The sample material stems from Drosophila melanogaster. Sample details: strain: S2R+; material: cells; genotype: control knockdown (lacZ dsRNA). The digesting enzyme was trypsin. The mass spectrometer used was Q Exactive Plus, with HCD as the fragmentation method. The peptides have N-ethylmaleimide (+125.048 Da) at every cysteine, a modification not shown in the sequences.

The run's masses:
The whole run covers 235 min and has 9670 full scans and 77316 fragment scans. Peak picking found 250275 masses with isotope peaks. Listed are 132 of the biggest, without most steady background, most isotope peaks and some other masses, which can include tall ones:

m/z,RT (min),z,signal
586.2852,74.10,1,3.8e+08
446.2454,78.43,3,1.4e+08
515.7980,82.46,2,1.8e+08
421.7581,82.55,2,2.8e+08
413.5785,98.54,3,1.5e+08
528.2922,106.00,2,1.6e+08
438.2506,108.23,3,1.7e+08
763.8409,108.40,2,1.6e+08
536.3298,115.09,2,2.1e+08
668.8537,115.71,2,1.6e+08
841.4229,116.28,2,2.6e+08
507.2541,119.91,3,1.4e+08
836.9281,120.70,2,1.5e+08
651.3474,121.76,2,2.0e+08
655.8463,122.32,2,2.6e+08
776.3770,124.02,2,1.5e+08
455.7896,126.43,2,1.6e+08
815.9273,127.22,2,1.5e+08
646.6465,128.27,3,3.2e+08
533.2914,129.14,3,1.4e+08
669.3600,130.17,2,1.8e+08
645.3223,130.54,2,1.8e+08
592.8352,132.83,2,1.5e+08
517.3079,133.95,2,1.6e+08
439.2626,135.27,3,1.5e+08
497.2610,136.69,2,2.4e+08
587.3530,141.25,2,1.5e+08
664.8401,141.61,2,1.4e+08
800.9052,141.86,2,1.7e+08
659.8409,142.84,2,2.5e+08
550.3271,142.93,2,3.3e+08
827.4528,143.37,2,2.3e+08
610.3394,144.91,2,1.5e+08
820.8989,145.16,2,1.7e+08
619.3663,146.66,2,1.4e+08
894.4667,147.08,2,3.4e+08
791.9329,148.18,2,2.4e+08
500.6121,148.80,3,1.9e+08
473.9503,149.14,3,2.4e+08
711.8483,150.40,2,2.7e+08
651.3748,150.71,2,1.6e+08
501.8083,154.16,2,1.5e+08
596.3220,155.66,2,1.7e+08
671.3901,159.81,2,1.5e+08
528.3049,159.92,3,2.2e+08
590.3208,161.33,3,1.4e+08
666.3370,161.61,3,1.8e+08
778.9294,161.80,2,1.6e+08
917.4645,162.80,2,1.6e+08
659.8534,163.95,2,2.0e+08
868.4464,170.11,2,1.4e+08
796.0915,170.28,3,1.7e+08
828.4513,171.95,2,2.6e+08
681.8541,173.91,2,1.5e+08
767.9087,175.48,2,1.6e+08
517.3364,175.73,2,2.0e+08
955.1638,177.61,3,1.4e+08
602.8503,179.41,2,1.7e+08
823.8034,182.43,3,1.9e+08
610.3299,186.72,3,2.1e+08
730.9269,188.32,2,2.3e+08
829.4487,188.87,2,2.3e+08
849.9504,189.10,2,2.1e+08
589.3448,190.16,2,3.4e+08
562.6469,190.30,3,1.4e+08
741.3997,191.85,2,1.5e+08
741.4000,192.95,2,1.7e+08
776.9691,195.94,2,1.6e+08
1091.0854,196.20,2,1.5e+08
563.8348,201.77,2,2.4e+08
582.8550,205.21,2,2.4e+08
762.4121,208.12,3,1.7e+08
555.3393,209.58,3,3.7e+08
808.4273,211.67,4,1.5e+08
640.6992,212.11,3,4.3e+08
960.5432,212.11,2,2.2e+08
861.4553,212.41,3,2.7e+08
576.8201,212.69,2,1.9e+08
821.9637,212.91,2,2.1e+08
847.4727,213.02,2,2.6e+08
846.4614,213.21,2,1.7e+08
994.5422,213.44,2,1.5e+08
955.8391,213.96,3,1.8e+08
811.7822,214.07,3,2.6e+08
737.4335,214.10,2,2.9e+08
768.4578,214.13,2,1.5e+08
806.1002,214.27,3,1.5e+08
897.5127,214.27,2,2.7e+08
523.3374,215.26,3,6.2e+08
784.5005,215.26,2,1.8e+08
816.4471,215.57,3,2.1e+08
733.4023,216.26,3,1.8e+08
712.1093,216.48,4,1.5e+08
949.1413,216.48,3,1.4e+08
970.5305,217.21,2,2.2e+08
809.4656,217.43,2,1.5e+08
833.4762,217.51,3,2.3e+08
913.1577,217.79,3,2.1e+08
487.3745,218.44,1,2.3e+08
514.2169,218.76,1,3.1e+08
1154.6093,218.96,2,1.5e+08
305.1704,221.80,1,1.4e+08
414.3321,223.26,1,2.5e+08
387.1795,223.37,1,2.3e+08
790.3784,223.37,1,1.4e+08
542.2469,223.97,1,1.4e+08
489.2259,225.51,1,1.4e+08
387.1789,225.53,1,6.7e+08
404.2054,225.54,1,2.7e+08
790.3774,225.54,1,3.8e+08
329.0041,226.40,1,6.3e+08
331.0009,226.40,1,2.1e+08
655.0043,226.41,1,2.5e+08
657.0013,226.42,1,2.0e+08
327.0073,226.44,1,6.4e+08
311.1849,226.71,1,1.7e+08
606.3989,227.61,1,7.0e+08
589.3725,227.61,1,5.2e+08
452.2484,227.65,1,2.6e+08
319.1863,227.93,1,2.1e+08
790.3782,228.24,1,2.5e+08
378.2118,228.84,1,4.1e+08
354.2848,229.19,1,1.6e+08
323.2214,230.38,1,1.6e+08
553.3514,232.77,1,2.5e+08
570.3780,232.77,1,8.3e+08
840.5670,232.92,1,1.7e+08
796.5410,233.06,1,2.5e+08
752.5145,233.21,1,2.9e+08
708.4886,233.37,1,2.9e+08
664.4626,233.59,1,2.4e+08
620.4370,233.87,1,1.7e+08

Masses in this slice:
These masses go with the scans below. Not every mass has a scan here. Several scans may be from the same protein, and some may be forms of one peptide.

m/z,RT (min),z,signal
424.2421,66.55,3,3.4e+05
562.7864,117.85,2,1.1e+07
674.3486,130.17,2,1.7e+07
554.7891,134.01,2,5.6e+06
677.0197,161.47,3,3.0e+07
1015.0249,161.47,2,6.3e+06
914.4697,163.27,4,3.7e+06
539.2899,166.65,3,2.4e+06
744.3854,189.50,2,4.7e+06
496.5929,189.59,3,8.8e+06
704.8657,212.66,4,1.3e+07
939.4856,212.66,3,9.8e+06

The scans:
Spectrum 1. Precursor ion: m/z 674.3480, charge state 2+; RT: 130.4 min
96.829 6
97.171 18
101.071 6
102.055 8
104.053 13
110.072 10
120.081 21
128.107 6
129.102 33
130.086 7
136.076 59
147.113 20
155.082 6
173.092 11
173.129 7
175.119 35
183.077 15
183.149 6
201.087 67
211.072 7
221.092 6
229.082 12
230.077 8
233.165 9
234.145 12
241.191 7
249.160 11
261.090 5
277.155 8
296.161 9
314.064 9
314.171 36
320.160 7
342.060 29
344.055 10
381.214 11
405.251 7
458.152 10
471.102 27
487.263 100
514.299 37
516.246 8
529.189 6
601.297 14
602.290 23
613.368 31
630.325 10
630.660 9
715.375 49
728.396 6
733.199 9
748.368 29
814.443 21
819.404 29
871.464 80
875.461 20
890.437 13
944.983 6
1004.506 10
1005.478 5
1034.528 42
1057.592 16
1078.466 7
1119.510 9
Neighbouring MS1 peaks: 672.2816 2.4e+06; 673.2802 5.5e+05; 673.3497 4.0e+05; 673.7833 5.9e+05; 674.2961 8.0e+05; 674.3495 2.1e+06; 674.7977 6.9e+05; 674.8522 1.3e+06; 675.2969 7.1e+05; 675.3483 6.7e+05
Ion assignments: 175.119 -> y1; 487.263 -> y4; 602.290 -> y5; 715.375 -> y6; 814.443 -> y7; 871.464 -> y8; 1034.528 -> y9; 201.087 -> b2; 314.171 -> b3; 183.077 -> b2-H2O; 296.161 -> b3-H2O; 516.246 -> b5-H2O; 728.396 -> b7-H2O; 102.055 -> a1; 173.092 -> a2; 221.092 -> int. YG; 249.160 -> int. LY-CO; 277.155 -> int. LY; 320.160 -> int. YGV; 136.076 -> Y immonium
Match: EALYGVLDPNTR
Chance of being right: 99%
Protein: Dynein heavy chain, cytoplasmic (Dhc64C, P37276)

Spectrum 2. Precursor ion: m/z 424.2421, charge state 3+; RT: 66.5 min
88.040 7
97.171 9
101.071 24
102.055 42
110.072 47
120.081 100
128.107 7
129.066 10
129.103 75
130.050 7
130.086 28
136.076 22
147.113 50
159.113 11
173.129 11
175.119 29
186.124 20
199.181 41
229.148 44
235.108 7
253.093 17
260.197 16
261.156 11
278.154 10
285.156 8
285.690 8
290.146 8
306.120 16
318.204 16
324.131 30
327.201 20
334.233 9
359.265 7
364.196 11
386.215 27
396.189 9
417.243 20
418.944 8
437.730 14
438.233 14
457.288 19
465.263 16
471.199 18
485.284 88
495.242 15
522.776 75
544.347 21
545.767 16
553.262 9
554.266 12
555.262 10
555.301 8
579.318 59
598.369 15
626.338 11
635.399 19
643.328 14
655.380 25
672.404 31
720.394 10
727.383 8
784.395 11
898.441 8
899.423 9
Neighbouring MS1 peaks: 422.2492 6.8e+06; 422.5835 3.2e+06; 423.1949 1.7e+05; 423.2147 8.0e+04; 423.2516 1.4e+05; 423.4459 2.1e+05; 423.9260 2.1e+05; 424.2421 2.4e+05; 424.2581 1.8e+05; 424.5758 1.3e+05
Ion assignments: 147.113 -> y1; 261.156 -> y2; 465.263 -> y8(2+); 522.776 -> y9(2+); 579.318 -> y10(2+); 129.103 -> y1-H2O; 130.086 -> y1-NH3; 438.233 -> b4-H2O; 199.181 -> a2; 88.040 -> D immonium; 102.055 -> E immonium
Match: IIDNVRGEINK
Chance of being right: 99%
Protein: Dynein heavy chain, cytoplasmic (Dhc64C, P37276)
Probably co-isolated: TRQVIQNAVIK (3+, m/z 423.93): 260.197 -> y2; 359.265 -> y3; 386.215 -> b3; 485.284 -> b4; 544.347 -> y5; 598.369 -> b5; 672.404 -> y6

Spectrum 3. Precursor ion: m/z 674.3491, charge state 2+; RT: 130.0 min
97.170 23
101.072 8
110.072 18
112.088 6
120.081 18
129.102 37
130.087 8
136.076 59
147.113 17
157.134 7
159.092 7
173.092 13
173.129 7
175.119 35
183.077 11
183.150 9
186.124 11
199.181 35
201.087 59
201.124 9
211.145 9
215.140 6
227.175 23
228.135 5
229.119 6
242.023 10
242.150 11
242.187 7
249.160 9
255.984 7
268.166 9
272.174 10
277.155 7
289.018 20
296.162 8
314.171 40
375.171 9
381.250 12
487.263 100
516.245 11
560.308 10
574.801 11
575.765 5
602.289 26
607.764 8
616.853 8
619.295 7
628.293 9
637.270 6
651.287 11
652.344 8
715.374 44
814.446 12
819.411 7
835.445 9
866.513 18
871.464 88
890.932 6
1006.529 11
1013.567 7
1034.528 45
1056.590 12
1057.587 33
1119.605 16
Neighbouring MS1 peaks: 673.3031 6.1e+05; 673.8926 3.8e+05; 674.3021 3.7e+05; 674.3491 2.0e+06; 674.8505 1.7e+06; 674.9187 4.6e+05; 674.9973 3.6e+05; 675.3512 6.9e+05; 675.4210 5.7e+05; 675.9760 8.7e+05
The same precursor as scan 1 and at about the same time. The peaks in common include scan 1's b3, y1, y4, y5, y6, y7, y8 and y9.
Ion assignments: 175.119 -> y1; 487.263 -> y4; 602.289 -> y5; 715.374 -> y6; 814.446 -> y7; 871.464 -> y8; 1034.528 -> y9; 201.087 -> b2; 314.171 -> b3; 183.077 -> b2-H2O; 296.162 -> b3-H2O; 516.245 -> b5-H2O; 173.092 -> a2; 201.124 -> int. LD-CO; 229.119 -> int. LD; 249.160 -> int. LY-CO; 277.155 -> int. LY; 112.088 -> R-NH3 immonium; 136.076 -> Y immonium
Match: EALYGVLDPNTR
Chance of being right: 99%
Protein: Dynein heavy chain, cytoplasmic (Dhc64C, P37276)

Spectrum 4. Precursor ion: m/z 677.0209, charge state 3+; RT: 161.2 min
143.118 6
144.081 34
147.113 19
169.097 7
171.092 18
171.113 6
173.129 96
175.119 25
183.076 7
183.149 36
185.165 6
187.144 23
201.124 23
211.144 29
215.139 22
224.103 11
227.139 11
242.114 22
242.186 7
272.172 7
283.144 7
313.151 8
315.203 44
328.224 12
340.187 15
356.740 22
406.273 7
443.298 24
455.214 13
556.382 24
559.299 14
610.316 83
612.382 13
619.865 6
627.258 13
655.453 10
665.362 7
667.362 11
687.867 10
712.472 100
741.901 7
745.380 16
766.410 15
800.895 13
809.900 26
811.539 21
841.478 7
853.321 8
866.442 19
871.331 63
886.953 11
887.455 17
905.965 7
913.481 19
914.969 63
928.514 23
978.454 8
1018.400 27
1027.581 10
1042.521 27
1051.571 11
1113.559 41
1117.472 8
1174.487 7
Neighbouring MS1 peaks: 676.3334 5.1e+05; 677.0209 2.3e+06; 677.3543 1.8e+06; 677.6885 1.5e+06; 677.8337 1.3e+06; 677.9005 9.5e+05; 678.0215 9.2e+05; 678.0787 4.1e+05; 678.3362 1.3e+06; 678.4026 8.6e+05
Ion assignments: 147.113 -> y1; 315.203 -> y3; 443.298 -> y4; 556.382 -> y5; 655.453 -> y6; 712.472 -> y7; 356.740 -> y7(2+); 811.539 -> y8; 406.273 -> y8(2+); 687.867 -> y13(2+); 745.380 -> y14(2+); 809.900 -> y15(2+); 866.442 -> y16(2+); 914.969 -> y17(2+); 610.316 -> y17(3+); 201.124 -> b2; 800.895 -> y15-H2O(2+); 905.965 -> y17-H2O(2+); 173.129 -> a2; 169.097 -> int. PA; 183.149 -> int. IP-CO; 211.144 -> int. IP; 242.186 -> int. IK; 340.187 -> int. PLE; 455.214 -> int. PLED; 627.258 -> int. PLEDGD
Match: SIPLEDGDEDFVGVIKPAK
Chance of being right: 99%
Protein: Dynein heavy chain, cytoplasmic (Dhc64C, P37276)

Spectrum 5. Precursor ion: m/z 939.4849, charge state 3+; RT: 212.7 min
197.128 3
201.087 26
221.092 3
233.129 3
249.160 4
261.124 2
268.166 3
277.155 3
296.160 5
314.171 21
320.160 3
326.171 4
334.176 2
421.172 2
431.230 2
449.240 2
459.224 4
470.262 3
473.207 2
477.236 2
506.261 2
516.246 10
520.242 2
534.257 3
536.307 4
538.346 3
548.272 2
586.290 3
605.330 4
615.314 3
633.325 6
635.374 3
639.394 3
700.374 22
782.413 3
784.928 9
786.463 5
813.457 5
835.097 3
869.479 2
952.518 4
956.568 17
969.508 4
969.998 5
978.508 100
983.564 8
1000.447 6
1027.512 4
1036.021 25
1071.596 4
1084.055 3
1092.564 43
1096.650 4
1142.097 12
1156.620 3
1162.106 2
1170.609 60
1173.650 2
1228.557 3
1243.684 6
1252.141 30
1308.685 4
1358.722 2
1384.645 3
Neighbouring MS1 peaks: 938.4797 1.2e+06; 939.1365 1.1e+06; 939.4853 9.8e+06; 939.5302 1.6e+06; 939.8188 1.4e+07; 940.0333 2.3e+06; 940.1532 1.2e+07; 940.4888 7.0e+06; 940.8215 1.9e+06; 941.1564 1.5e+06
Ion assignments: 538.346 -> y4; 639.394 -> y5; 786.463 -> y6; 956.568 -> y8; 1071.596 -> y9; 1358.722 -> y11; 978.508 -> y16(2+); 1036.021 -> y17(2+); 1092.564 -> y18(2+); 1142.097 -> y19(2+); 1170.609 -> y20(2+); 1252.141 -> y21(2+); 835.097 -> y21(3+); 1308.685 -> y22(2+); 201.087 -> b2; 314.171 -> b3; 477.236 -> b4; 534.257 -> b5; 633.325 -> b6; 969.508 -> y16-H2O(2+); 969.998 -> y16-NH3(2+); 1027.512 -> y17-NH3(2+); 1084.055 -> y18-NH3(2+); 1162.106 -> y20-NH3(2+); 296.160 -> b3-H2O; 459.224 -> b4-H2O; 516.246 -> b5-H2O; 615.314 -> b6-H2O; 449.240 -> a4; 506.261 -> a5; 605.330 -> a6; 221.092 -> int. YG; 249.160 -> int. LY-CO; 277.155 -> int. LY; 320.160 -> int. YGV; 326.171 -> int. LDP; 334.176 -> int. LYG
Match: EALYGVLDPNTREWTDGLFTHILR
Chance of being right: 99%
Protein: Dynein heavy chain, cytoplasmic (Dhc64C, P37276)

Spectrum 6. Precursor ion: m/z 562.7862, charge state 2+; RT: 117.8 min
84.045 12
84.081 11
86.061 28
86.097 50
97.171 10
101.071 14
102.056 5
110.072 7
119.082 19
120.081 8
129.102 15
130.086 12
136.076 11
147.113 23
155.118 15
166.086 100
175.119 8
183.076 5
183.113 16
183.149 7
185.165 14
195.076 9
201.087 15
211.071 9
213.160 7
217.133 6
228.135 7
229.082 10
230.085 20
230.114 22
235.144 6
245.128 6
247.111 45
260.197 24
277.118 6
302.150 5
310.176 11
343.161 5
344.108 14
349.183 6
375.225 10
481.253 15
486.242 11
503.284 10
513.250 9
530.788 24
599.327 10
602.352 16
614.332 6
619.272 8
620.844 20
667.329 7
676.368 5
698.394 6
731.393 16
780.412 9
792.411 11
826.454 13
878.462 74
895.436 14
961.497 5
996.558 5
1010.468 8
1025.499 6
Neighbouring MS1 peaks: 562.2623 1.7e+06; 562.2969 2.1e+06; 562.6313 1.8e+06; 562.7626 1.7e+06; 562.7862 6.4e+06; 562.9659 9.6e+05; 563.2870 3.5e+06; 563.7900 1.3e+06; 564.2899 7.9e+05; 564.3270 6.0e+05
Ion assignments: 147.113 -> y1; 260.197 -> y2; 375.225 -> y3; 503.284 -> y4; 602.352 -> y5; 731.393 -> y6; 878.462 -> y7; 1025.499 -> y8; 513.250 -> y8(2+); 247.111 -> b2; 129.102 -> y1-H2O; 130.086 -> y1-NH3; 961.497 -> y8-CH4SO; 481.253 -> y8-CH4SO(2+); 183.113 -> b2-CH4SO; 530.788 -> prec-CH4SO(2+); 343.161 -> int. VQD; 84.045 -> E-H2O immonium; 84.081 -> K-NH3 immonium; 86.097 -> L/I immonium; 101.071 -> Q immonium; 102.056 -> E immonium; 120.081 -> F immonium
Match: VM[Oxidation]FEVQDLK
Chance of being right: 99%
Protein: Dynein heavy chain, cytoplasmic (Dhc64C, P37276)

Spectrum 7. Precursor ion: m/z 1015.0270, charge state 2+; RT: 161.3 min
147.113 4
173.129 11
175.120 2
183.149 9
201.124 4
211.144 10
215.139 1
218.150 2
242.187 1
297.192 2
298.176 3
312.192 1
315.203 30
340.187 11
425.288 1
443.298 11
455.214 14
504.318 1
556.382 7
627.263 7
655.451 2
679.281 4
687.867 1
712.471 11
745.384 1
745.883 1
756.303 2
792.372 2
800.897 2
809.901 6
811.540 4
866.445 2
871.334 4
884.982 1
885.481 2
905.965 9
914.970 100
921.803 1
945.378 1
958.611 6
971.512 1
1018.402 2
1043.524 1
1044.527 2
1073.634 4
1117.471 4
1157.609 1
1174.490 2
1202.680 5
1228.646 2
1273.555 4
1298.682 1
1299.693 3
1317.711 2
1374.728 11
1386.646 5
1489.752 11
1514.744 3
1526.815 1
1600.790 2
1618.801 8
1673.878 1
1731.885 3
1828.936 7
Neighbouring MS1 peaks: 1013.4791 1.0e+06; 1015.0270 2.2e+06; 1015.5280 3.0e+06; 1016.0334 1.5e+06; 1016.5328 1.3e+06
Same neutral mass as scan 4, at another charge and at about the same time. The peaks in common include scan 4's y6, y7, y8, y13(2+), y14(2+), y15(2+), y16(2+) and y17(2+).
Ion assignments: 147.113 -> y1; 218.150 -> y2; 315.203 -> y3; 443.298 -> y4; 556.382 -> y5; 655.451 -> y6; 712.471 -> y7; 811.540 -> y8; 958.611 -> y9; 1073.634 -> y10; 1202.680 -> y11; 1317.711 -> y12; 1374.728 -> y13; 687.867 -> y13(2+); 1489.752 -> y14; 745.384 -> y14(2+); 1618.801 -> y15; 809.901 -> y15(2+); 1731.885 -> y16; 866.445 -> y16(2+); 1828.936 -> y17; 914.970 -> y17(2+); 971.512 -> y18(2+); 201.124 -> b2; 298.176 -> b3; 297.192 -> y3-H2O; 425.288 -> y4-H2O; 1299.693 -> y12-H2O; 1600.790 -> y15-H2O; 800.897 -> y15-H2O(2+); 905.965 -> y17-H2O(2+); 173.129 -> a2; 183.149 -> int. IP-CO; 211.144 -> int. IP; 242.187 -> int. IK; 340.187 -> int. PLE; 455.214 -> int. PLED; 627.263 -> int. PLEDGD; 745.883 -> y14(2+) iso1
Match: SIPLEDGDEDFVGVIKPAK
Chance of being right: 99%
Protein: Dynein heavy chain, cytoplasmic (Dhc64C, P37276)

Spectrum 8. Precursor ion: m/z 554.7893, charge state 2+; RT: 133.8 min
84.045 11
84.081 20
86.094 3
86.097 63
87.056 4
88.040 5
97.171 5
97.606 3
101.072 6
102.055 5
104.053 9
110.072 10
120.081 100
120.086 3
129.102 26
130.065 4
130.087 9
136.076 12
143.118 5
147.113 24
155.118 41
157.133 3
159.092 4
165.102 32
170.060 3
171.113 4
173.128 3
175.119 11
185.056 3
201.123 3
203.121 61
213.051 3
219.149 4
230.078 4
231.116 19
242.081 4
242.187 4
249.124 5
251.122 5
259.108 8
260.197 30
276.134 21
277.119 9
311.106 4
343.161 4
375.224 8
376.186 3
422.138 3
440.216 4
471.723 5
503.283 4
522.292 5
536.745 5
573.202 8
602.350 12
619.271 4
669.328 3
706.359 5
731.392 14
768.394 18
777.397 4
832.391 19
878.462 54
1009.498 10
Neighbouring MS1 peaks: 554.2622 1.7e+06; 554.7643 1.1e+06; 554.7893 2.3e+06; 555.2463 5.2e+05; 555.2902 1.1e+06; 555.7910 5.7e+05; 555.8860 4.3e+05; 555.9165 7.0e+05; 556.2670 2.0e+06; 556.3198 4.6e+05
Against scan 6, the neutral mass is about 15.99 Da lighter. Shared peaks include scan 6's y1, y2, y3, y4, y5, y6 and y7. Shifted by that mass: that scan's b2 to 231.116, y8 to 1009.498.
Ion assignments: 147.113 -> y1; 260.197 -> y2; 375.224 -> y3; 503.283 -> y4; 602.350 -> y5; 731.392 -> y6; 878.462 -> y7; 1009.498 -> y8; 231.116 -> b2; 129.102 -> y1-H2O; 130.087 -> y1-NH3; 242.187 -> y2-H2O; 203.121 -> a2; 249.124 -> int. FE-CO; 259.108 -> int. FE-H2O; 277.119 -> int. FE; 343.161 -> int. VQD; 376.186 -> int. FEV; 84.045 -> E-H2O immonium; 84.081 -> K-NH3 immonium; 86.097 -> L/I immonium; 88.040 -> D immonium; 101.072 -> Q immonium; 102.055 -> E immonium; 104.053 -> M immonium; 120.081 -> F immonium
Match: VMFEVQDLK
Chance of being right: 99%
Protein: Dynein heavy chain, cytoplasmic (Dhc64C, P37276)

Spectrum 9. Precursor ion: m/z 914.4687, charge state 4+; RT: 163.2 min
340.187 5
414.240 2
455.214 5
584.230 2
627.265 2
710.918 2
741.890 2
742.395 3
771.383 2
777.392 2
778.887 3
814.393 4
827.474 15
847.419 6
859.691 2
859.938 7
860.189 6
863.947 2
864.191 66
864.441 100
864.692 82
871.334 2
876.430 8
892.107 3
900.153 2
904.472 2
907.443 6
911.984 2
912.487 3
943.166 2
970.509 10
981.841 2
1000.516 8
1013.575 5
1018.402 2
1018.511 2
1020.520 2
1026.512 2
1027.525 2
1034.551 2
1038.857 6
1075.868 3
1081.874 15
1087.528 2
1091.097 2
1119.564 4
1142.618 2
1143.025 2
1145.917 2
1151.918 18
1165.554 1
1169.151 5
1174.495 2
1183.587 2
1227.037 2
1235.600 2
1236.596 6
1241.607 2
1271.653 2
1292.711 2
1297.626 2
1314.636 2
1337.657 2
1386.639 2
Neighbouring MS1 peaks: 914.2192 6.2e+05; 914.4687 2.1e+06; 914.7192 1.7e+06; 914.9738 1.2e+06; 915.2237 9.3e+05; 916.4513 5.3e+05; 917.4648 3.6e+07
Ion assignments: 827.474 -> y7; 414.240 -> y7(2+); 1013.575 -> y9; 1142.618 -> y10; 1271.653 -> y11; 970.509 -> y17(2+); 1034.551 -> y18(2+); 1091.097 -> y19(2+); 1169.151 -> y21(2+); 900.153 -> y24(3+); 943.166 -> y25(3+); 1000.516 -> y27(3+); 1038.857 -> y28(3+); 1081.874 -> y29(3+); 1119.564 -> y30(3+); 1151.918 -> y31(3+); 864.191 -> y31(4+); 1183.587 -> b22-NH3(2+); 340.187 -> int. PLE; 455.214 -> int. PLED; 627.265 -> int. PLEDGD; 864.441 -> y31(4+) iso1; 864.692 -> y31(4+) iso2
Match: SIPLEDGDEDFVGVIKPAKDKEEEVSPSLQVQR at M+1
Chance of being right: 90%
Protein: Dynein heavy chain, cytoplasmic (Dhc64C, P37276)

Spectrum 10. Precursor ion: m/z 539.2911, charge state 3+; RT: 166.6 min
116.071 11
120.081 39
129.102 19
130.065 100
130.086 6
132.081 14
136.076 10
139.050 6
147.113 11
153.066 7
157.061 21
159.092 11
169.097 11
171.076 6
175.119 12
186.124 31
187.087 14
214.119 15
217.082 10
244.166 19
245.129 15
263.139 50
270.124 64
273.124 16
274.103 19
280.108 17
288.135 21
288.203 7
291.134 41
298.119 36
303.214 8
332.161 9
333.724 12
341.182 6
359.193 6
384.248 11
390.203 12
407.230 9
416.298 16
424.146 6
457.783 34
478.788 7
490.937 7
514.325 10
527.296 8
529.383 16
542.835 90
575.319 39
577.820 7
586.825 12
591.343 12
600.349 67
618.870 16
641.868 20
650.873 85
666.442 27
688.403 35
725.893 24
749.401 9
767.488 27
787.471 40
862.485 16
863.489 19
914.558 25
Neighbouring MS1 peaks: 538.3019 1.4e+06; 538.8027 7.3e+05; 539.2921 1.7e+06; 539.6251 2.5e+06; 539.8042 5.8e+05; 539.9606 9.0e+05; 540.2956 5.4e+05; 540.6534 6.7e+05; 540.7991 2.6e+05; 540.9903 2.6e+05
Ion assignments: 147.113 -> y1; 303.214 -> y2; 416.298 -> y3; 529.383 -> y4; 666.442 -> y5; 333.724 -> y5(2+); 767.488 -> y6; 384.248 -> y6(2+); 914.558 -> y7; 457.783 -> y7(2+); 514.325 -> y8(2+); 542.835 -> y9(2+); 600.349 -> y10(2+); 650.873 -> y11(2+); 129.102 -> y1-H2O; 130.086 -> y1-NH3; 591.343 -> y10-H2O(2+); 641.868 -> y11-H2O(2+); 298.119 -> b2-H2O; 288.135 -> a2; 217.082 -> int. TD; 274.103 -> int. TDG; 120.081 -> F immonium; 159.092 -> W immonium
Match: EWTDGLFTHILRK
Chance of being right: 99%
Protein: Dynein heavy chain, cytoplasmic (Dhc64C, P37276)

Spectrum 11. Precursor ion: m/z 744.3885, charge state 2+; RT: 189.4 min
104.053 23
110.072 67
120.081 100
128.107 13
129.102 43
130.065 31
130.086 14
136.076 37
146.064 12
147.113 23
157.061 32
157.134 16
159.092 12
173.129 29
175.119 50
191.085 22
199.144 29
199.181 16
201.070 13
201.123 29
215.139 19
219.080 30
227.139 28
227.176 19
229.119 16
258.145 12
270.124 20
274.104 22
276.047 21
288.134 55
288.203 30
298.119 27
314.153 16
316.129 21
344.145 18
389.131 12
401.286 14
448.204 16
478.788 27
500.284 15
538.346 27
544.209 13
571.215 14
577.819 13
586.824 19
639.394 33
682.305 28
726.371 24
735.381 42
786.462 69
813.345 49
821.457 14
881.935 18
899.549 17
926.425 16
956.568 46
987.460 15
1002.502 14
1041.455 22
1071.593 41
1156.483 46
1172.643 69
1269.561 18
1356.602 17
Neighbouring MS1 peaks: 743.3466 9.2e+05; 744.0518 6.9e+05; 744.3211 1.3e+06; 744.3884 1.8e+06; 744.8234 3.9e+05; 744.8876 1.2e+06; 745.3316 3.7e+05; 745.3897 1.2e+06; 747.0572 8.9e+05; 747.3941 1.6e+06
Against scan 10, the neutral mass is about 128.09 Da lighter. Shifted by that mass: scan 10's y2 to 175.119 (y1 here), y3 to 288.203 (y2 here), y4 to 401.286 (y3 here), y5 to 538.346 (y4 here), y6 to 639.394 (y5 here).
Ion assignments: 175.119 -> y1; 288.203 -> y2; 401.286 -> y3; 538.346 -> y4; 639.394 -> y5; 786.462 -> y6; 899.549 -> y7; 956.568 -> y8; 478.788 -> y8(2+); 1071.593 -> y9; 1172.643 -> y10; 586.824 -> y10(2+); 316.129 -> b2; 577.819 -> y10-H2O(2+); 298.119 -> b2-H2O; 571.215 -> b5-H2O; 288.134 -> a2; 735.381 -> prec-H2O(2+); 199.181 -> int. IL-CO; 227.176 -> int. IL; 274.104 -> int. TDG; 110.072 -> H immonium; 120.081 -> F immonium; 159.092 -> W immonium
Match: EWTDGLFTHILR
Chance of being right: 99%
Protein: Dynein heavy chain, cytoplasmic (Dhc64C, P37276)

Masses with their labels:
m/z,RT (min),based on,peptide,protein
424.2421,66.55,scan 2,IIDNVRGEINK,Dhc64C
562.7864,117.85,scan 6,VM[Oxidation]FEVQDLK,Dhc64C
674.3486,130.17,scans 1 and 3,EALYGVLDPNTR,Dhc64C
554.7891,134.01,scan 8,VMFEVQDLK,Dhc64C
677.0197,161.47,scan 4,SIPLEDGDEDFVGVIKPAK,Dhc64C
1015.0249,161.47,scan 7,SIPLEDGDEDFVGVIKPAK,Dhc64C
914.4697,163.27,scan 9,SIPLEDGDEDFVGVIKPAKDKEEEVSPSLQVQR at M+1,Dhc64C
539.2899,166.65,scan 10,EWTDGLFTHILRK,Dhc64C
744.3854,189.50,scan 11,EWTDGLFTHILR,Dhc64C
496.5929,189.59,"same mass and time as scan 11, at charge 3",EWTDGLFTHILR,Dhc64C
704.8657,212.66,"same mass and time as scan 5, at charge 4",EALYGVLDPNTREWTDGLFTHILR,Dhc64C
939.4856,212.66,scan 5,EALYGVLDPNTREWTDGLFTHILR,Dhc64C

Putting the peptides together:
- Scans 1, 2, 3, 4, 5, 6, 7, 8, 9, 10 and 11: 8 peptides of Dynein heavy chain, cytoplasmic (Dhc64C, P37276). These scans cover residues 2248-2283, 2327-2335 and 2370-2402 of its 4639 residues.